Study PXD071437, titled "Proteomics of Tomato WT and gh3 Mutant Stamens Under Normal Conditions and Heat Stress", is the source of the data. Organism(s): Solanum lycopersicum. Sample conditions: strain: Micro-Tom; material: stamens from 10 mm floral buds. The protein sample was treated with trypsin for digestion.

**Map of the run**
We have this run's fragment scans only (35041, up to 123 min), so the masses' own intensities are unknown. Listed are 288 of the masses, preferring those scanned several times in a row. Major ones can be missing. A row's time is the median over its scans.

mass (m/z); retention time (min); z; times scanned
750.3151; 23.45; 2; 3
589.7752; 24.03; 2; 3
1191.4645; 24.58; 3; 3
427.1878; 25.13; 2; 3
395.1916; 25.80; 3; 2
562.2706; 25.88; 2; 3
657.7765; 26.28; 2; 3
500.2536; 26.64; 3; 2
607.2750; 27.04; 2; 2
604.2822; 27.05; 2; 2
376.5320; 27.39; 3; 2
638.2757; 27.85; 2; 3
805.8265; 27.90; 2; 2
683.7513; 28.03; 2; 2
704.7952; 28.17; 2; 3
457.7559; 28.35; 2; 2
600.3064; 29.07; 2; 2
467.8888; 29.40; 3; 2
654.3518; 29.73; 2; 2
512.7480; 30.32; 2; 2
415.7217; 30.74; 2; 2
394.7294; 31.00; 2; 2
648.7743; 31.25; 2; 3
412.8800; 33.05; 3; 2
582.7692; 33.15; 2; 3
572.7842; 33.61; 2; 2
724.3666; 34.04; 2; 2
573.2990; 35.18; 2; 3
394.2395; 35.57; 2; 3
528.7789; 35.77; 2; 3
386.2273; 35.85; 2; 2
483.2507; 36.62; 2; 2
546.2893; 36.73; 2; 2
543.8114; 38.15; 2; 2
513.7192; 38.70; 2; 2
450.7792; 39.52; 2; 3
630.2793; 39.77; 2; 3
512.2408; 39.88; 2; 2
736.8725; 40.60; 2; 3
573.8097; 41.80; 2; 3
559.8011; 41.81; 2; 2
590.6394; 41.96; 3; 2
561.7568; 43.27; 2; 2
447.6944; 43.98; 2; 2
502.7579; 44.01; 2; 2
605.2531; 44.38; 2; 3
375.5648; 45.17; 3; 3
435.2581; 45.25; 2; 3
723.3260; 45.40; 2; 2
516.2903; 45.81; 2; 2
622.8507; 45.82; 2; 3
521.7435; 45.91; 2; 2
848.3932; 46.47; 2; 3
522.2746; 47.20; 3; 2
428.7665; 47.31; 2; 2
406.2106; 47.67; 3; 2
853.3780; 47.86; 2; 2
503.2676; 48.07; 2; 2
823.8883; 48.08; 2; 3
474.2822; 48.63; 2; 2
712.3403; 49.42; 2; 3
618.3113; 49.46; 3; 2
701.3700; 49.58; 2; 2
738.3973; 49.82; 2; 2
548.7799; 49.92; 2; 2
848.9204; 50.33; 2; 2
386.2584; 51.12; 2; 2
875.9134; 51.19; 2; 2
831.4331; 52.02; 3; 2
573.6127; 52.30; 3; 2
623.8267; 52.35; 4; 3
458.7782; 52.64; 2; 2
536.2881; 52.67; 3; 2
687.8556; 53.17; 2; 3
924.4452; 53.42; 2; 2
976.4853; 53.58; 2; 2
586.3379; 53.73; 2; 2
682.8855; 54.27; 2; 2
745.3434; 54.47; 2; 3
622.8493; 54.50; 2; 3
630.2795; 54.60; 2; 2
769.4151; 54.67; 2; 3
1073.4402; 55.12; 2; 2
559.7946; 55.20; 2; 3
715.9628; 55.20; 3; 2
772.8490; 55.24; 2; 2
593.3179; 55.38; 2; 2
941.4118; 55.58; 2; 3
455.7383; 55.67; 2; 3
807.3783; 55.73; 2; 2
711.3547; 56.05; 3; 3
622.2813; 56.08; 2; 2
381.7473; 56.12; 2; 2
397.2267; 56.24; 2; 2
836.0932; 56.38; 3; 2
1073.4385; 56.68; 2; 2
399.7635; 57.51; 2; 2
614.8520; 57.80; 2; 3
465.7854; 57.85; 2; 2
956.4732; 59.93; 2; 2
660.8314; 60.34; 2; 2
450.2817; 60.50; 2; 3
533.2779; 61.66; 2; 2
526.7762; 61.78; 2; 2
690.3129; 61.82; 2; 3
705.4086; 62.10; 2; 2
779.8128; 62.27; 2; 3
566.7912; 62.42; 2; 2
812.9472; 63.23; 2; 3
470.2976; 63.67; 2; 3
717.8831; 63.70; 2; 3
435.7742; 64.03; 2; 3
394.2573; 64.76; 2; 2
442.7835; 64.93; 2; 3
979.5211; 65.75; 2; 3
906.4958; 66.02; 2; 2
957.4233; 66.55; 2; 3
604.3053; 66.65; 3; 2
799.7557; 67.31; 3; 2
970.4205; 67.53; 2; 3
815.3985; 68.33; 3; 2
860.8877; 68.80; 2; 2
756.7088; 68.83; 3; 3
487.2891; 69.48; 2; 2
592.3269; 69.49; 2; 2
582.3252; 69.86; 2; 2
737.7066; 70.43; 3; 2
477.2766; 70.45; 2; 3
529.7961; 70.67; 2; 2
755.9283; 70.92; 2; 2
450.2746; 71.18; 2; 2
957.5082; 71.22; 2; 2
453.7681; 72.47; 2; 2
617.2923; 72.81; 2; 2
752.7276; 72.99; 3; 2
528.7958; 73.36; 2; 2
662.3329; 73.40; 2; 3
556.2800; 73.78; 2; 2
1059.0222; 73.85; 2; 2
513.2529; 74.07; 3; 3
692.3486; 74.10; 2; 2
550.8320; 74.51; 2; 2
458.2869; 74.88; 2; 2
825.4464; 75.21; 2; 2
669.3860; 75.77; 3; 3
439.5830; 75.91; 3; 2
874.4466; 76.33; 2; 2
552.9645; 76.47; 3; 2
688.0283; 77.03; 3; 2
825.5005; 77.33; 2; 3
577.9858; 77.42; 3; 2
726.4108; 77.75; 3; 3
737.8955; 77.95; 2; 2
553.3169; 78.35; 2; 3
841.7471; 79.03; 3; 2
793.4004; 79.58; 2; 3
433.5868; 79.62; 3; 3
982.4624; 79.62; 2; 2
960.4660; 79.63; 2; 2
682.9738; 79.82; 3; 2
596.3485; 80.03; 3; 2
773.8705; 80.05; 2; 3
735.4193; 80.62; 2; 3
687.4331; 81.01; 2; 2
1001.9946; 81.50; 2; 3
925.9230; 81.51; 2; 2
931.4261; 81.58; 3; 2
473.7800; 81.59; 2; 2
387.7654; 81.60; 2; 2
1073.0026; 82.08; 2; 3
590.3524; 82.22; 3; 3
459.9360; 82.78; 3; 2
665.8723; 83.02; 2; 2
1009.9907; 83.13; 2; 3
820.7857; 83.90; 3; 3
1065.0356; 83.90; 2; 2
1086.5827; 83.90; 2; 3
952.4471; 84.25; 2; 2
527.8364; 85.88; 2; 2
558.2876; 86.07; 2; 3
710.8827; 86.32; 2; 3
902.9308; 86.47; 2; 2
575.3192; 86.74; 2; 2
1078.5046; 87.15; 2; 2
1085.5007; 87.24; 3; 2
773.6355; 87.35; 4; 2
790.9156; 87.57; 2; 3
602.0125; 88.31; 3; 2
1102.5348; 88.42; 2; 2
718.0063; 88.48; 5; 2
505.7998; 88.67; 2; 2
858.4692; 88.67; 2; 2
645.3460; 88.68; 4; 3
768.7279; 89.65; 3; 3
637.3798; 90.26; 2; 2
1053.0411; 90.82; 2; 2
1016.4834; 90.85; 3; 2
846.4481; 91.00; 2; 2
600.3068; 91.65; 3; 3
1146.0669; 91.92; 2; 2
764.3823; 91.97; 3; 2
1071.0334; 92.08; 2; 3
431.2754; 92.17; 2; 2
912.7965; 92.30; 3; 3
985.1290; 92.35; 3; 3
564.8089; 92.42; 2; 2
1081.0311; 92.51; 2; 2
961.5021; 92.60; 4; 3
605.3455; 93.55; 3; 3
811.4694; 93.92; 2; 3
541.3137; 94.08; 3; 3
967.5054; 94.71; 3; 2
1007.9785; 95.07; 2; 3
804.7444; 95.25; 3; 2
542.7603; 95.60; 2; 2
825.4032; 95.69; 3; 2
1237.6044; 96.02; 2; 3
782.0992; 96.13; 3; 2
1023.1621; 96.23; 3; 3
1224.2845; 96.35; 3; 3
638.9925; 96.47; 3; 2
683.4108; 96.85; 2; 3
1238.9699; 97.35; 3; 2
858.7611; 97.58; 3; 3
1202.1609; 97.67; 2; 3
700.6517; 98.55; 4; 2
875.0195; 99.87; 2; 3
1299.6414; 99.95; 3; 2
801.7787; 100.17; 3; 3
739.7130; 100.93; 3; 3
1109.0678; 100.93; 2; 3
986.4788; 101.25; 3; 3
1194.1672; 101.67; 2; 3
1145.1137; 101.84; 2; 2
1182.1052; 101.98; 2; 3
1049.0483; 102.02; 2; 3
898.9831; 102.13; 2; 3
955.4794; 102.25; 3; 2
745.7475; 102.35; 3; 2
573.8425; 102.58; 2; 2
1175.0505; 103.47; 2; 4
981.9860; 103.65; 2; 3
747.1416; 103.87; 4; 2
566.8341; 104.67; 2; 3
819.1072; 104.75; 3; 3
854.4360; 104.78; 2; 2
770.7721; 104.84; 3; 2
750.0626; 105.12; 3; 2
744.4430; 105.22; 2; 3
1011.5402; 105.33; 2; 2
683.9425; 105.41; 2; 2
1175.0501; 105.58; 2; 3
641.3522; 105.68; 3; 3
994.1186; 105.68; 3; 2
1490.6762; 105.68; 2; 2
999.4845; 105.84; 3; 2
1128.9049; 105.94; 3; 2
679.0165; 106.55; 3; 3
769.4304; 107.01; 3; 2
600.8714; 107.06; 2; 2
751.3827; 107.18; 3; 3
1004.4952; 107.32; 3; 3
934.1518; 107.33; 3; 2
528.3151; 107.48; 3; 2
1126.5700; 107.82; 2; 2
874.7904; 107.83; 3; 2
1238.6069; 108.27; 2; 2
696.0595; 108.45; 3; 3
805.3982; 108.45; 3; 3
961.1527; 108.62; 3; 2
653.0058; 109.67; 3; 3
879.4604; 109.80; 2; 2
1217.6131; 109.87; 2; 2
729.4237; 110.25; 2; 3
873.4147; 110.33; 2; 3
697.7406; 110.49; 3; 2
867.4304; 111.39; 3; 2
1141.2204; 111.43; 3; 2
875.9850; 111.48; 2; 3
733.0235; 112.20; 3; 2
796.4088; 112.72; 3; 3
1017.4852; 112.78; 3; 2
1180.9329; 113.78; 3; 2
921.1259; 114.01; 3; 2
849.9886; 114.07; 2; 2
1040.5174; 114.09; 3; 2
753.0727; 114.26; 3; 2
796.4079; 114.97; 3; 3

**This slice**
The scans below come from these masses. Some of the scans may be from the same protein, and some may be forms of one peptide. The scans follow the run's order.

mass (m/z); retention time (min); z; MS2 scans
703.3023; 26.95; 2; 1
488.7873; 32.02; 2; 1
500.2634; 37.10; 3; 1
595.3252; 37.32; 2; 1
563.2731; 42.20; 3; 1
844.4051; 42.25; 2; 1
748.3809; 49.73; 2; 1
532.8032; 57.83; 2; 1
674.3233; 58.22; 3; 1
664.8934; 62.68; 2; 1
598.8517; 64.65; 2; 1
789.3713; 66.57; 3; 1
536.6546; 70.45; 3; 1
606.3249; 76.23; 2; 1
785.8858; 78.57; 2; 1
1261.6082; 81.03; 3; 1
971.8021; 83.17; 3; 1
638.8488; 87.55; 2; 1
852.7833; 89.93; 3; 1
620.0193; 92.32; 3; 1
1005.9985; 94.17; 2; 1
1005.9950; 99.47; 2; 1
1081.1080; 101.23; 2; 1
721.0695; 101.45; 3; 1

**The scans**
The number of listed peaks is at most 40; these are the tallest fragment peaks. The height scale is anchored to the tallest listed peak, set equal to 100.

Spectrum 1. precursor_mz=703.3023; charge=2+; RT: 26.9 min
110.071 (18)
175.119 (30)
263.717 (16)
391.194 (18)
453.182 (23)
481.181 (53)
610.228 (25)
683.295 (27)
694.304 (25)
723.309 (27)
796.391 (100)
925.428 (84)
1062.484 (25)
Fragment assignments:
- immonium H, 110.071
- y1, 175.119
- y3, 391.194
- a5, 453.182
- b5, 481.181
- b6, 610.228
- y5, 683.295
- precursor-H2O++, 694.304
- b7, 723.309
- y6, 796.391
- y7, 925.428
- y8, 1062.484
Top candidate: GGNDHEIYESER - 99%

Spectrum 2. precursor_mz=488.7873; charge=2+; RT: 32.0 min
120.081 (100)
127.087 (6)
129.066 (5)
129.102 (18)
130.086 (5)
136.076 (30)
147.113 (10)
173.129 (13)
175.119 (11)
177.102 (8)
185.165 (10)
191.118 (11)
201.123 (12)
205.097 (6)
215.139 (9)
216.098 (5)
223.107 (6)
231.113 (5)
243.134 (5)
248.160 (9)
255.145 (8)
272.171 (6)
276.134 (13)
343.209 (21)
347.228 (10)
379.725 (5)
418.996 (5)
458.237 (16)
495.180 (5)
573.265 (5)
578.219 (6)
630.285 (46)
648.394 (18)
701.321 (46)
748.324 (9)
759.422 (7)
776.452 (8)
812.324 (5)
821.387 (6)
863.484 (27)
Fragment assignments:
- y1-H2O, 129.102
- y1-NH3, 130.086
- y1, 147.113
- a2, 173.129
- b2, 201.123
- y2, 248.160
- y3, 347.228
- y7-H2O++, 379.725
- y6, 648.394
- y7-NH3, 759.422
- y7, 776.452
- y8, 863.484
Top candidate: ISQSTIVTK - 99%

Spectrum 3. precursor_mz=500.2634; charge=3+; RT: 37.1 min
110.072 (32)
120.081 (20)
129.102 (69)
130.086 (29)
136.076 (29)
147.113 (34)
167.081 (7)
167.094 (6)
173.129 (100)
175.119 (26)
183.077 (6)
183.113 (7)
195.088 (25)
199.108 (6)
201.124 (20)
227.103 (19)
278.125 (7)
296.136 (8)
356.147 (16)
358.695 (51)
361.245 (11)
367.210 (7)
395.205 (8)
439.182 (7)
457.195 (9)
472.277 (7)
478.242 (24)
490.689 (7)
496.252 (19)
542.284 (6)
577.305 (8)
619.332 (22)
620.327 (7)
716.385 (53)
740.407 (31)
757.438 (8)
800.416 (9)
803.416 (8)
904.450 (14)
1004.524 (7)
Fragment assignments:
- immonium H, 110.072
- y1-H2O, 129.102
- y1-NH3, 130.086
- y1, 147.113
- GH-CO internal, 167.094
- a2, 173.129
- b2-H2O, 183.113
- GH internal, 195.088
- PE-CO internal, 199.108
- b2, 201.124
- PE internal, 227.103
- GHT-H2O internal, 278.125
- GHT internal, 296.136
- PEE internal, 356.147
- y6++, 358.695
- y3, 361.245
- a4, 367.210
- b4, 395.205
- PEET internal, 457.195
- y4-H2O, 472.277
- b5-H2O, 478.242
- b5, 496.252
- b6-H2O, 577.305
- y5, 619.332
- y6, 716.385
- y7, 803.416
Top candidate: TVGHTVTSPEETLK - 99%

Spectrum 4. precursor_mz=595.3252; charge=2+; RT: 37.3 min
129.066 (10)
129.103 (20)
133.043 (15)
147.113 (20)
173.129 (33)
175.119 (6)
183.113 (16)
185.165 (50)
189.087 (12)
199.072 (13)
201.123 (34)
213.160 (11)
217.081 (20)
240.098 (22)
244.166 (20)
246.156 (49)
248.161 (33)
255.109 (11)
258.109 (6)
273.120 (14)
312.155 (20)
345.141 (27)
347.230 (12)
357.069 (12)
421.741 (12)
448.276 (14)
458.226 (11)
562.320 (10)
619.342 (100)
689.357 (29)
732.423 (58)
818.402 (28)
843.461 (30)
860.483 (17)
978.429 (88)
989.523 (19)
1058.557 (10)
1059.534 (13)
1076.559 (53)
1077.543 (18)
Fragment assignments:
- y1-H2O, 129.103
- y1, 147.113
- a2, 173.129
- b2-H2O, 183.113
- SE-CO internal, 189.087
- SE-H2O internal, 199.072
- b2, 201.123
- SE internal, 217.081
- EQ-H2O internal, 240.098
- y2, 248.161
- GNT-H2O internal, 255.109
- EQ internal, 258.109
- GNT internal, 273.120
- b3-H2O, 312.155
- SEQ internal, 345.141
- y3, 347.230
- y8-H2O++, 421.741
- y4, 448.276
- b4, 458.226
- y5, 562.320
- y6, 619.342
- y7, 732.423
- y8-NH3, 843.461
- y8, 860.483
- y9, 989.523
- y10-H2O, 1058.557
- y10-NH3, 1059.534
- y10, 1076.559
Top candidate: ISEQLGNTVTK - 99%

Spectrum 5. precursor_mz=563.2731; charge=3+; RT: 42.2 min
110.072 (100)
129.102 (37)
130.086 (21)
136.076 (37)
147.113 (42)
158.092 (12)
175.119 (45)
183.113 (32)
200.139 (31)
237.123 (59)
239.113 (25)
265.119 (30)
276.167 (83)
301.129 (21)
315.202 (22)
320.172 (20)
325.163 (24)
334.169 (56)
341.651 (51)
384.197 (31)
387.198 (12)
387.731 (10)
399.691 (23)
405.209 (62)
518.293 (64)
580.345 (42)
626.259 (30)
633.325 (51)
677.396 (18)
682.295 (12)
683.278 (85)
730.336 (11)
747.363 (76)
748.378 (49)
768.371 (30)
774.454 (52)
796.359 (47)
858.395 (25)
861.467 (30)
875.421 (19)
Fragment assignments:
- immonium H, 110.072
- immonium Y, 136.076
- y1-NH3, 158.092
- y1, 175.119
- a2, 200.139
- y2, 276.167
- YH internal, 301.129
- b6-H2O++, 341.651
- y3-H2O, 387.198
- y3, 405.209
- y4, 518.293
- b5-NH3, 626.259
- y5, 633.325
- b6-H2O, 682.295
- b6-NH3, 683.278
- y6-NH3, 730.336
- y6, 747.363
- b7-NH3, 796.359
- y7-NH3, 858.395
- y7, 875.421
Top candidate: QVYHDGLQNDIETR - 99%

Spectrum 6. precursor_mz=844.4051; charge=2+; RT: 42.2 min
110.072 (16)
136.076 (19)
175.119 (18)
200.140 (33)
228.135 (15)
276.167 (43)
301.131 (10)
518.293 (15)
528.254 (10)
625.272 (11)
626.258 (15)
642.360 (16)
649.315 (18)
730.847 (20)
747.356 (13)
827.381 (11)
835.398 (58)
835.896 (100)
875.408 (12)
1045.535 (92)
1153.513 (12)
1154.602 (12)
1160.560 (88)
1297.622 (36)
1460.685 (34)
Same neutral mass as scan 5, in a different charge state and at about the same time. Shared peaks include that scan's y1, y2, y4, y6 and y7.
Fragment assignments:
- immonium H, 110.072
- immonium Y, 136.076
- y1, 175.119
- a2, 200.140
- b2, 228.135
- y2, 276.167
- YH internal, 301.131
- y4, 518.293
- b4, 528.254
- b5-H2O, 625.272
- b5-NH3, 626.258
- y11++, 649.315
- y12++, 730.847
- y6, 747.356
- precursor-H2O++, 835.398
- precursor-NH3++, 835.896
- y7, 875.408
- y9, 1045.535
- b10-NH3, 1153.513
- y10, 1160.560
- y11, 1297.622
- y12, 1460.685
Top candidate: QVYHDGLQNDIETR - 99%

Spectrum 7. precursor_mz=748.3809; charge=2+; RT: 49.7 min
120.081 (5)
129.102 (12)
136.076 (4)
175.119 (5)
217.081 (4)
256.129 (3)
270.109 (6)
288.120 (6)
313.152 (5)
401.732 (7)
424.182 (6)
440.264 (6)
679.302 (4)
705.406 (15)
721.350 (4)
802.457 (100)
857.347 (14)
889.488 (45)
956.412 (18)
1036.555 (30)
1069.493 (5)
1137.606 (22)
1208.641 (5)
Fragment assignments:
- immonium F, 120.081
- y1, 175.119
- b2, 217.081
- b3-H2O, 270.109
- b3, 288.120
- y8++, 401.732
- y4, 440.264
- y7, 705.406
- y8, 802.457
- y9, 889.488
- y10, 1036.555
- y11, 1137.606
- y12, 1208.641
Top candidate: ESAATFSPPPAPAPR - 99%

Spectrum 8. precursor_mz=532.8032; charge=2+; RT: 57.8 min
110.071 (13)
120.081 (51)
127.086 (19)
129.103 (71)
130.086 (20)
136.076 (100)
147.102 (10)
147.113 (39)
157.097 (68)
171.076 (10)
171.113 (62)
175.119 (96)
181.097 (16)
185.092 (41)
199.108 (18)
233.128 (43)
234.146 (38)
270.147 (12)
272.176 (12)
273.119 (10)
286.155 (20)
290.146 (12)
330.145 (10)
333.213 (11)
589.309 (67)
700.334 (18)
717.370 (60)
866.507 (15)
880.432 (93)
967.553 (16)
Fragment assignments:
- immonium F, 120.081
- y1-H2O, 129.103
- y1-NH3, 130.086
- y1, 147.113
- a2, 171.113
- b2-H2O, 181.097
- b2, 199.108
- y2, 234.146
- y3, 333.213
- y8, 866.507
- y9, 967.553
Top candidate: PTSSLFVVSK - 95%

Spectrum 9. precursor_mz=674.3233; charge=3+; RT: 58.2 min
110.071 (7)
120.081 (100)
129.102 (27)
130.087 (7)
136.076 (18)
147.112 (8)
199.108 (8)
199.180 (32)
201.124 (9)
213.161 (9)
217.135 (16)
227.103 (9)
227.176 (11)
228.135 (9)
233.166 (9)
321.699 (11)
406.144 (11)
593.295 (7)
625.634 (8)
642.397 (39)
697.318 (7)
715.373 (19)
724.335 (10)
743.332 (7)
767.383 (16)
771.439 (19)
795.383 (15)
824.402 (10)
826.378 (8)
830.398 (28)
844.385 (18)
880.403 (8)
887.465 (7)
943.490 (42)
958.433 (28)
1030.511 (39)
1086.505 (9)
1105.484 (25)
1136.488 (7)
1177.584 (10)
Fragment assignments:
- immonium F, 120.081
- y1-H2O, 129.102
- y1-NH3, 130.087
- y1, 147.112
- PE-CO internal, 199.108
- a2, 217.135
- PE internal, 227.103
- y5++, 321.699
- y5, 642.397
- b8, 743.332
- y14++, 767.383
- y6, 771.439
- y16++, 824.402
- b9-H2O, 826.378
- b9, 844.385
- y17-NH3++, 880.403
- y8, 943.490
- y9, 1030.511
- y10, 1177.584
Top candidate: FPEGGPSATFSGDEPLREK - 99%

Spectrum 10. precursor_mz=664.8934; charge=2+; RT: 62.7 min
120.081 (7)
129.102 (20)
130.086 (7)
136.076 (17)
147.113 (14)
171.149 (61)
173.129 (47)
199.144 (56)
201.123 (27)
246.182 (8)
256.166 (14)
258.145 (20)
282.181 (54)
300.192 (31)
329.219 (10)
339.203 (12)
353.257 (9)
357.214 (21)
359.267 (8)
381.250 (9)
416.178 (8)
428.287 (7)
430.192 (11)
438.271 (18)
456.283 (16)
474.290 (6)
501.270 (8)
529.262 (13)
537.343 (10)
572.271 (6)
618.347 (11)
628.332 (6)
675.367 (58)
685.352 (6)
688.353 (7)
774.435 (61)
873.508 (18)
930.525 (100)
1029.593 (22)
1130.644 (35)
Fragment assignments:
- y1-H2O, 129.102
- y1-NH3, 130.086
- y1, 147.113
- a2, 171.149
- VT-CO internal, 173.129
- b2, 199.144
- VT internal, 201.123
- y2, 246.182
- VGV internal, 256.166
- TVG internal, 258.145
- b3-H2O, 282.181
- b3, 300.192
- VTVG internal, 357.214
- y3, 359.267
- b4-H2O, 381.250
- a5, 428.287
- b5-H2O, 438.271
- b5, 456.283
- y4, 474.290
- b6-H2O, 537.343
- y6, 618.347
- y7, 675.367
- y8, 774.435
- y9, 873.508
- y10, 930.525
- y11, 1029.593
- y12, 1130.644
Top candidate: VVTVGVVGGSDLVK - 99%

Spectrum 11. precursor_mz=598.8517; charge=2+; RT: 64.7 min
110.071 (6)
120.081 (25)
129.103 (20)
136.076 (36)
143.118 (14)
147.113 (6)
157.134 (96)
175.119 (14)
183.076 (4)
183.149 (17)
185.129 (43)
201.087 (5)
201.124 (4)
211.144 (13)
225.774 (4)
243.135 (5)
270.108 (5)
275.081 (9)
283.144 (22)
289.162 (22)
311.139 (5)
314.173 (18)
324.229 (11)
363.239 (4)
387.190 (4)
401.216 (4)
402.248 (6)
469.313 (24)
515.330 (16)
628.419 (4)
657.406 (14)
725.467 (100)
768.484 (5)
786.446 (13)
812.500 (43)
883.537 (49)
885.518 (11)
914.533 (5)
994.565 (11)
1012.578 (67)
Fragment assignments:
- a2, 157.134
- y1, 175.119
- EA-H2O internal, 183.076
- PI-CO internal, 183.149
- b2, 185.129
- EA internal, 201.087
- PI internal, 211.144
- IE internal, 243.135
- y3, 289.162
- b3, 314.173
- PIL internal, 324.229
- y7++, 363.239
- y4, 402.248
- y5, 515.330
- y6, 628.419
- y7, 725.467
- y8, 812.500
- y9, 883.537
- y10-H2O, 994.565
- y10, 1012.578
Top candidate: AIEASPILIGGR - 99%

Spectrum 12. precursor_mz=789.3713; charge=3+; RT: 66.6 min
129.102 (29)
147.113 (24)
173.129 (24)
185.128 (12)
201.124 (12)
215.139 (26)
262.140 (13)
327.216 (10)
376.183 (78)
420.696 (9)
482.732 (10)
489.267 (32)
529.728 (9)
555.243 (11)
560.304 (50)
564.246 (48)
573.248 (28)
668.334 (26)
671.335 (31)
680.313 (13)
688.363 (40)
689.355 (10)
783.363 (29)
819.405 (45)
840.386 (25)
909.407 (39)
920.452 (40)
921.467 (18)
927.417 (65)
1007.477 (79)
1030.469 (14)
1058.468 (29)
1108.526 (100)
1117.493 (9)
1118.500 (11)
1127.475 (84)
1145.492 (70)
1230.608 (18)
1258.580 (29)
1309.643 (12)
Fragment assignments:
- y1-H2O, 129.102
- y1, 147.113
- SI-CO internal, 173.129
- AI internal, 185.128
- SI internal, 201.124
- IT internal, 215.139
- y2, 262.140
- b3, 327.216
- y3, 376.183
- b8++, 420.696
- y4, 489.267
- b10++, 529.728
- y5, 560.304
- b11-H2O++, 564.246
- b11++, 573.248
- b6, 668.334
- y6-NH3, 671.335
- b13++, 680.313
- y6, 688.363
- b7, 783.363
- y7, 819.405
- b8, 840.386
- b9-H2O, 909.407
- y8, 920.452
- b9, 927.417
- y9, 1007.477
- y10, 1108.526
- a11, 1117.493
- y21-NH3++, 1118.500
- b11-H2O, 1127.475
- b11, 1145.492
- b12, 1258.580
Top candidate: LGRPEDDGSMSITSTMQAINDK - 99%

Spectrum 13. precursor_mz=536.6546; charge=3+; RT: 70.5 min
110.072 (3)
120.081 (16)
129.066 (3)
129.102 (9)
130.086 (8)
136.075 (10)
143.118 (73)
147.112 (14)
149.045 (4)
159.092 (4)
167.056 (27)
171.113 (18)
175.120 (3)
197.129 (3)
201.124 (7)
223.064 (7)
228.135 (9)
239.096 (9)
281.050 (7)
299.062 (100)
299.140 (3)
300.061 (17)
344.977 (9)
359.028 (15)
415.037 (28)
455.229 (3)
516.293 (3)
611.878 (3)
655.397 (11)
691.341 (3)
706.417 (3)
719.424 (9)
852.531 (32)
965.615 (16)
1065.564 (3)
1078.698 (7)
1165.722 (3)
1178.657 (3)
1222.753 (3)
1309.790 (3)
Fragment assignments:
- GA internal, 129.066
- y1-H2O, 129.102
- y1-NH3, 130.086
- a2, 143.118
- y1, 147.112
- b2, 171.113
- SI internal, 201.124
- b3, 228.135
- y11++, 611.878
- y12++, 655.397
- y14++, 719.424
- y7, 852.531
- y8, 965.615
- y9, 1078.698
- y10, 1165.722
- y11, 1222.753
- y12, 1309.790
Top candidate: GIGASGSIIPRPEILK - 99%

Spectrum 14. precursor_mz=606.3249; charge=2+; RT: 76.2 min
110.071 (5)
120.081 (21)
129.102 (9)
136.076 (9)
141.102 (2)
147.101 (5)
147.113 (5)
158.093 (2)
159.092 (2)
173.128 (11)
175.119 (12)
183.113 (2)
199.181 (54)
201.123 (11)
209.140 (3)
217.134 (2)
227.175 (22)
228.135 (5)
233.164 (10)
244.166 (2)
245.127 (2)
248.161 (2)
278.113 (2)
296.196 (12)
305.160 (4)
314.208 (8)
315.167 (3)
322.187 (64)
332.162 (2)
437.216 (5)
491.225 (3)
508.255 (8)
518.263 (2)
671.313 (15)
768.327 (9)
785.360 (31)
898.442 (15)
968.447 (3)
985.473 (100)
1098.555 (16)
Fragment assignments:
- immonium F, 120.081
- immonium Y, 136.076
- y1-NH3, 158.093
- LS-CO internal, 173.128
- y1, 175.119
- LS-H2O internal, 183.113
- a2, 199.181
- LS internal, 201.123
- b2, 227.175
- LN internal, 228.135
- NY internal, 278.113
- b3-H2O, 296.196
- y2-NH3, 305.160
- b3, 314.208
- SLN internal, 315.167
- y2, 322.187
- y3, 437.216
- y4-NH3, 491.225
- y4, 508.255
- y5, 671.313
- y6-NH3, 768.327
- y6, 785.360
- y7, 898.442
- y8-NH3, 968.447
- y8, 985.473
- y9, 1098.555
Top candidate: ILSLNYADFR - 99%

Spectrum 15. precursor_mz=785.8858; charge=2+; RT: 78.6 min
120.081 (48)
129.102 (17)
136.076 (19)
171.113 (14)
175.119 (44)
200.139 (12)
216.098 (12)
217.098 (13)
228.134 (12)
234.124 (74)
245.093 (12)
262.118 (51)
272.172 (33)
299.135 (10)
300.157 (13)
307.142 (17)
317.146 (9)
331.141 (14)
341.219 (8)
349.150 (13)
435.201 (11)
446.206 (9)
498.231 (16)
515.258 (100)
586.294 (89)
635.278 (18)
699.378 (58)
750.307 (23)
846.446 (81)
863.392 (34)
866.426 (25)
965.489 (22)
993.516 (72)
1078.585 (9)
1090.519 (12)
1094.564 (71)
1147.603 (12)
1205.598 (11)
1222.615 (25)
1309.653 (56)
Fragment assignments:
- immonium F, 120.081
- y1, 175.119
- SQ internal, 216.098
- a2, 234.124
- b2-NH3, 245.093
- b2, 262.118
- SQT-H2O internal, 299.135
- SQT internal, 317.146
- b3-H2O, 331.141
- b3, 349.150
- y4-NH3, 498.231
- y4, 515.258
- y5, 586.294
- y6, 699.378
- y7, 846.446
- y8, 993.516
- y9, 1094.564
- y10-NH3, 1205.598
- y10, 1222.615
- y11, 1309.653
Top candidate: NFSQTFFLAPQDR - 99%
Probably co-isolated: KIASTYSDVISVNILDAEQC(cam)K, charge 3, m/z 785.41; its peaks: y2 307.142, y3 435.201, y5 635.278, y6 750.307, y7 863.392, b8 866.426, b9 965.489, b10 1078.585, y9 1090.519

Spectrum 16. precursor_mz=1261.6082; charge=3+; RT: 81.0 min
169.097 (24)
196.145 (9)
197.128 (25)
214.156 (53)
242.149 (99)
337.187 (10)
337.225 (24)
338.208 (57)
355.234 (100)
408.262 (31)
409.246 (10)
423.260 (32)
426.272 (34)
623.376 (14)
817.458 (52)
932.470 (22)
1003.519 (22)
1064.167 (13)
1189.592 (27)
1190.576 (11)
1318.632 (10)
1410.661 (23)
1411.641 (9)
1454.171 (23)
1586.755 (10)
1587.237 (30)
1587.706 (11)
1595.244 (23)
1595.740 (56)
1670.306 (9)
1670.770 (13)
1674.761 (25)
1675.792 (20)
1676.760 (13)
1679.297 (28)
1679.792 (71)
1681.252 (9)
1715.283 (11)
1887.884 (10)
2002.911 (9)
Fragment assignments:
- AP internal, 169.097
- a2, 214.156
- b2, 242.149
- APAP internal, 337.187
- b3-H2O, 337.225
- b3-NH3, 338.208
- b3, 355.234
- b4-H2O, 408.262
- b4-NH3, 409.246
- y3, 423.260
- b4, 426.272
- y5, 623.376
- y7, 817.458
- y9, 1003.519
- y11, 1189.592
- y12, 1318.632
- y30++, 1595.244
- y30++ iso1, 1595.740
- y32-NH3++, 1670.770
- y15, 1674.761
- y32++, 1679.297
- y32++ iso1, 1679.792
- y17, 1887.884
- y18, 2002.911
Top candidate: QLLAPAPADSPALSSDFVDNVNNQEGEADGHSIYIK - 90%

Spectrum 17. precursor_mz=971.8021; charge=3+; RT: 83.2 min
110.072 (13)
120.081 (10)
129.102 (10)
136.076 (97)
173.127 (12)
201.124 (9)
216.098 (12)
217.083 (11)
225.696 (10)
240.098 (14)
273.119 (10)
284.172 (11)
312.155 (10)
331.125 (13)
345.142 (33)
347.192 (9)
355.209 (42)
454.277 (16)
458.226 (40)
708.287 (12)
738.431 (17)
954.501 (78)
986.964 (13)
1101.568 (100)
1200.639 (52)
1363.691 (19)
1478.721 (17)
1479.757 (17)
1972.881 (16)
Fragment assignments:
- immonium H, 110.072
- immonium F, 120.081
- y1-H2O, 129.102
- immonium Y, 136.076
- a2, 173.127
- b2, 201.124
- NT internal, 216.098
- SE internal, 217.083
- GNT internal, 273.119
- y2, 284.172
- b3-H2O, 312.155
- TND internal, 331.125
- SEQ internal, 345.142
- y3, 355.209
- y4, 454.277
- b4, 458.226
- y7, 738.431
- y9, 954.501
- y10, 1101.568
- y11, 1200.639
- y12, 1363.691
- y13, 1478.721
Top candidate: ISEQLGNTVTNDYDYVFSENGLVAHK - 90%

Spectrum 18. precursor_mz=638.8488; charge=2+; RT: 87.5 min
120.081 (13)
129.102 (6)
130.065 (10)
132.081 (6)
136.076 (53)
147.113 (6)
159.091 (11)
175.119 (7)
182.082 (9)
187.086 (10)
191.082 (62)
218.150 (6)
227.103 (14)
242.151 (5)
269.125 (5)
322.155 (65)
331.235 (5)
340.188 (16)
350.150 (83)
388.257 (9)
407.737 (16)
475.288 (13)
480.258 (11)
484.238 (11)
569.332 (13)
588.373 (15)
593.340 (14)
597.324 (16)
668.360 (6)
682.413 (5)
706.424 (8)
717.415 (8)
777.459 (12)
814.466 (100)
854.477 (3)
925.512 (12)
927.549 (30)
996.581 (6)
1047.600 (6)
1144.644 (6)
Fragment assignments:
- y1-H2O, 129.102
- immonium Y, 136.076
- y1, 147.113
- immonium W, 159.091
- y2, 218.150
- PE internal, 227.103
- GIA internal, 242.151
- a2, 322.155
- y3, 331.235
- LPE internal, 340.188
- b2, 350.150
- y4, 388.257
- y8++, 407.737
- y5, 475.288
- PELSG internal, 484.238
- y6, 588.373
- PELSGI internal, 597.324
- y7, 717.415
- y8, 814.466
- y9, 927.549
Top candidate: YWLPELSGIAK - 99%

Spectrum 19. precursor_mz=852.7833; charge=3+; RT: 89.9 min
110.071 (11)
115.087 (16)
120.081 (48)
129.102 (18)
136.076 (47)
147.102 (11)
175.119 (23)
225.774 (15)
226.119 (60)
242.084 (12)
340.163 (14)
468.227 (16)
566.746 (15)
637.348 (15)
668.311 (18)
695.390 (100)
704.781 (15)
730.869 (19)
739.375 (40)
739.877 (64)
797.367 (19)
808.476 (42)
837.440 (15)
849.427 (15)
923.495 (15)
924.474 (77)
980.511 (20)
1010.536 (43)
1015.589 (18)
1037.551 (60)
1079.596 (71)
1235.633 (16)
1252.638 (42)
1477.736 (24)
Fragment assignments:
- immonium H, 110.071
- immonium F, 120.081
- immonium Y, 136.076
- y1, 175.119
- PQ internal, 226.119
- PQN internal, 340.163
- y3-NH3, 468.227
- y5, 695.390
- y12-NH3++, 730.869
- y12++, 739.375
- y12++ iso1, 739.877
- y6, 808.476
- b8-H2O, 849.427
- y7, 923.495
- b9, 980.511
- y8, 1010.536
- b10-CH4SO, 1015.589
- b10, 1079.596
- y10, 1252.638
- y12, 1477.736
Top candidate: APHLM(ox)ISTLVPQNQSDIPIYFR - 90%
Probably co-isolated: M(ox)VHNGIEYGDM(ox)QLISEAYDVLK, charge 3, m/z 853.07; its peaks: b7 797.367, y7 837.440, y8 924.474, y9 1037.551

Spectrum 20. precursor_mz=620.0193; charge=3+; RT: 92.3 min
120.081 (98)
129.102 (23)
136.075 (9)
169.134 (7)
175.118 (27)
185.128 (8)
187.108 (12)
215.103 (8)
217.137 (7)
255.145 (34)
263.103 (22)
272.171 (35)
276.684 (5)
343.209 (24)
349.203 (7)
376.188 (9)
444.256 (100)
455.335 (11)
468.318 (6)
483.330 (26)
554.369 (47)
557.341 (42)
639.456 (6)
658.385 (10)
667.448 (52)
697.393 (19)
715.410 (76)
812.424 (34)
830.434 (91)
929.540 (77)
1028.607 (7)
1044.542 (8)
Fragment assignments:
- b3-H2O++, 120.081
- y1, 175.118
- IA internal, 185.128
- DV-CO internal, 187.108
- DV internal, 215.103
- y2-NH3, 255.145
- FD internal, 263.103
- y2, 272.171
- y3, 343.209
- y7-H2O++, 349.203
- LFD internal, 376.188
- y4, 444.256
- a5, 455.335
- b5, 483.330
- b6, 554.369
- y5, 557.341
- a7, 639.456
- y6, 658.385
- b7, 667.448
- y7-H2O, 697.393
- y7, 715.410
- y8-H2O, 812.424
- y8, 830.434
- b9, 929.540
- b10, 1028.607
- y10, 1044.542
Top candidate: KAGLIALFDVDGTLTAPR - 99%

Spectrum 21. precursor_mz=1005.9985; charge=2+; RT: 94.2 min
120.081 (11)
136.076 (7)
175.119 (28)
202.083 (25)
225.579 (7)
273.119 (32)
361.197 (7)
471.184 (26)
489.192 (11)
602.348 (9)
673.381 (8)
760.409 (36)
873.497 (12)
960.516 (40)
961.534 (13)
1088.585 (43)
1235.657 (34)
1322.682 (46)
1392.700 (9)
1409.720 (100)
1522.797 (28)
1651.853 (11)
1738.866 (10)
Fragment assignments:
- immonium F, 120.081
- y1, 175.119
- b2, 202.083
- b3, 273.119
- y2, 361.197
- b5-H2O, 471.184
- b5, 489.192
- y4, 602.348
- y5, 673.381
- y6, 760.409
- y7, 873.497
- y8, 960.516
- y9, 1088.585
- y10, 1235.657
- y11, 1322.682
- y12-NH3, 1392.700
- y12, 1409.720
- y13, 1522.797
- y14, 1651.853
- y15, 1738.866
Top candidate: NSASEISSFQSLSAQLWR - 99%

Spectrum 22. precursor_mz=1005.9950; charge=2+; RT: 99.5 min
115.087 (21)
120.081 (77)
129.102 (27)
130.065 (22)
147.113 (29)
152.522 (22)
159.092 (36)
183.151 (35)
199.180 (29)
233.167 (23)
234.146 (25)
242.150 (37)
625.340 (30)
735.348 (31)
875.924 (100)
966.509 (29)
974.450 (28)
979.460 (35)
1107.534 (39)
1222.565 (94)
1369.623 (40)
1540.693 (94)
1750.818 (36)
Fragment assignments:
- immonium F, 120.081
- a2, 233.167
- b6-NH3, 625.340
- y7, 735.348
- y17++, 875.924
- y9, 979.460
- y11, 1107.534
- y12, 1222.565
- y13, 1369.623
- y15, 1540.693
- y17, 1750.818
Top candidate: LFPLGNFDGAMITMGSSPR - 90%

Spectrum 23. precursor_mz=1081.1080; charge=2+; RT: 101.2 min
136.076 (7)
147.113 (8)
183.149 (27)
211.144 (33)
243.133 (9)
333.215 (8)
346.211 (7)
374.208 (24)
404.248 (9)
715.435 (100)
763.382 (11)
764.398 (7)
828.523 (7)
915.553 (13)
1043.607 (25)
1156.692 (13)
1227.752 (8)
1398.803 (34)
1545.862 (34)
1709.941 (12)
Fragment assignments:
- immonium Y, 136.076
- y1, 147.113
- PL-CO internal, 183.149
- PL internal, 211.144
- b2, 243.133
- y3, 333.215
- PLY internal, 374.208
- y4, 404.248
- y7, 715.435
- y8, 828.523
- y9, 915.553
- y10, 1043.607
- y11, 1156.692
- y12, 1227.752
- y14, 1398.803
- y15, 1545.862
Top candidate: LEPLYFGNAIQSIPTIASVK - 90%

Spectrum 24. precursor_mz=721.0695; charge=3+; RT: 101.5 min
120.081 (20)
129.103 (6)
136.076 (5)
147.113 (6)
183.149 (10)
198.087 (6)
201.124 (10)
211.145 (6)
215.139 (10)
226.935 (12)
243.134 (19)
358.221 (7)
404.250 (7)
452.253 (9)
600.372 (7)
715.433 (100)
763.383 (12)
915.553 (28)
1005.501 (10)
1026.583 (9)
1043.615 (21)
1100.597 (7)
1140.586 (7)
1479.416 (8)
Same neutral mass as scan 23, in a different charge state and at about the same time. Shared peaks include that scan's b2, y1, y4, y7, y9 and y10.
Fragment assignments:
- immonium F, 120.081
- y1-H2O, 129.103
- immonium Y, 136.076
- y1, 147.113
- PL-CO internal, 183.149
- SI internal, 201.124
- PL internal, 211.145
- a2, 215.139
- b2, 243.134
- y7++, 358.221
- y4, 404.250
- y6-H2O, 600.372
- y7, 715.433
- y9, 915.553
- b9, 1005.501
- y10-NH3, 1026.583
- y10, 1043.615
Top candidate: LEPLYFGNAIQSIPTIASVK - 90%

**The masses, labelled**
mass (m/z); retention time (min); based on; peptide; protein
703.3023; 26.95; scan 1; GGNDHEIYESER; PMM
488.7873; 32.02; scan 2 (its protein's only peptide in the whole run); ISQSTIVTK; Uncharacterized protein (A0A3Q7FF11) (rests on one peptide)
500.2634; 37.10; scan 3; TVGHTVTSPEETLK; PMM
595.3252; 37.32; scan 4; ISEQLGNTVTK; a variant or close relative of PMM
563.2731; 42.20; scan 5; QVYHDGLQNDIETR; Neoxanthin synthase (A0A3Q7EZ40)
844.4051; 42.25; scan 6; QVYHDGLQNDIETR; Neoxanthin synthase (A0A3Q7EZ40)
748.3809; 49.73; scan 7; ESAATFSPPPAPAPR; G3BP-like protein (A0A3Q7I3Y2)
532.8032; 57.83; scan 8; PTSSLFVVSK; Uncharacterized protein (A0A3Q7IV37)
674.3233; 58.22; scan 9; FPEGGPSATFSGDEPLREK; Uncharacterized protein (A0A3Q7IV37)
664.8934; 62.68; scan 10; VVTVGVVGGSDLVK; PMM
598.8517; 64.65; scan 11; AIEASPILIGGR; G3BP-like protein (A0A3Q7I3Y2)
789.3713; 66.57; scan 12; LGRPEDDGSMSITSTMQAINDK; G3BP-like protein (A0A3Q7I3Y2)
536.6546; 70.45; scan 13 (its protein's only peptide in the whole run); GIGASGSIIPRPEILK; KOW domain-containing protein (A0A3Q7HRD5) (rests on one peptide)
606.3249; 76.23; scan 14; ILSLNYADFR; G3BP-like protein (A0A3Q7I3Y2)
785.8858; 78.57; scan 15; NFSQTFFLAPQDR; G3BP-like protein (A0A3Q7I3Y2)
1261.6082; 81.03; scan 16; QLLAPAPADSPALSSDFVDNVNNQEGEADGHSIYIK; G3BP-like protein (A0A3Q7I3Y2)
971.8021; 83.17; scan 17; ISEQLGNTVTNDYDYVFSENGLVAHK; PMM
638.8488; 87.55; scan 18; YWLPELSGIAK; Neoxanthin synthase (A0A3Q7EZ40)
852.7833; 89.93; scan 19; APHLM(ox)ISTLVPQNQSDIPIYFR; Uncharacterized protein (A0A3Q7IV37)
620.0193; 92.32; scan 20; KAGLIALFDVDGTLTAPR; PMM
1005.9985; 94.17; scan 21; NSASEISSFQSLSAQLWR; Uncharacterized protein (A0A3Q7IV37)
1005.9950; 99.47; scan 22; LFPLGNFDGAMITMGSSPR; Uncharacterized protein (A0A3Q7IV37)
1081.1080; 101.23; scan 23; LEPLYFGNAIQSIPTIASVK; Uncharacterized protein (A0A3Q7IV37)
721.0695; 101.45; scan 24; LEPLYFGNAIQSIPTIASVK; Uncharacterized protein (A0A3Q7IV37)

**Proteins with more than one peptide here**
- Scans 1, 3, 4, 10, 17 and 20: 6 peptides of Phosphomannomutase (PMM, Q1W377) or of its close relatives.
- Scans 5, 6 and 18: 2 peptides of Neoxanthin synthase (LOC101257039, A0A3Q7EZ40). These scans cover residues 163-173 and 198-211 of its 246 residues.
- Scans 7, 11, 12, 14, 15 and 16: 6 peptides of G3BP-like protein (LOC101245491, A0A3Q7I3Y2). These scans cover residues 42-73, 106-118, 239-253, 265-300 and 352-363 of its 474 residues.
- Scans 8, 9, 19, 21, 22, 23 and 24: 6 peptides of Uncharacterized protein (A0A3Q7IV37). These scans cover residues 2-11, 104-125, 208-226, 272-289, 319-338 and 377-395 of its 460 residues.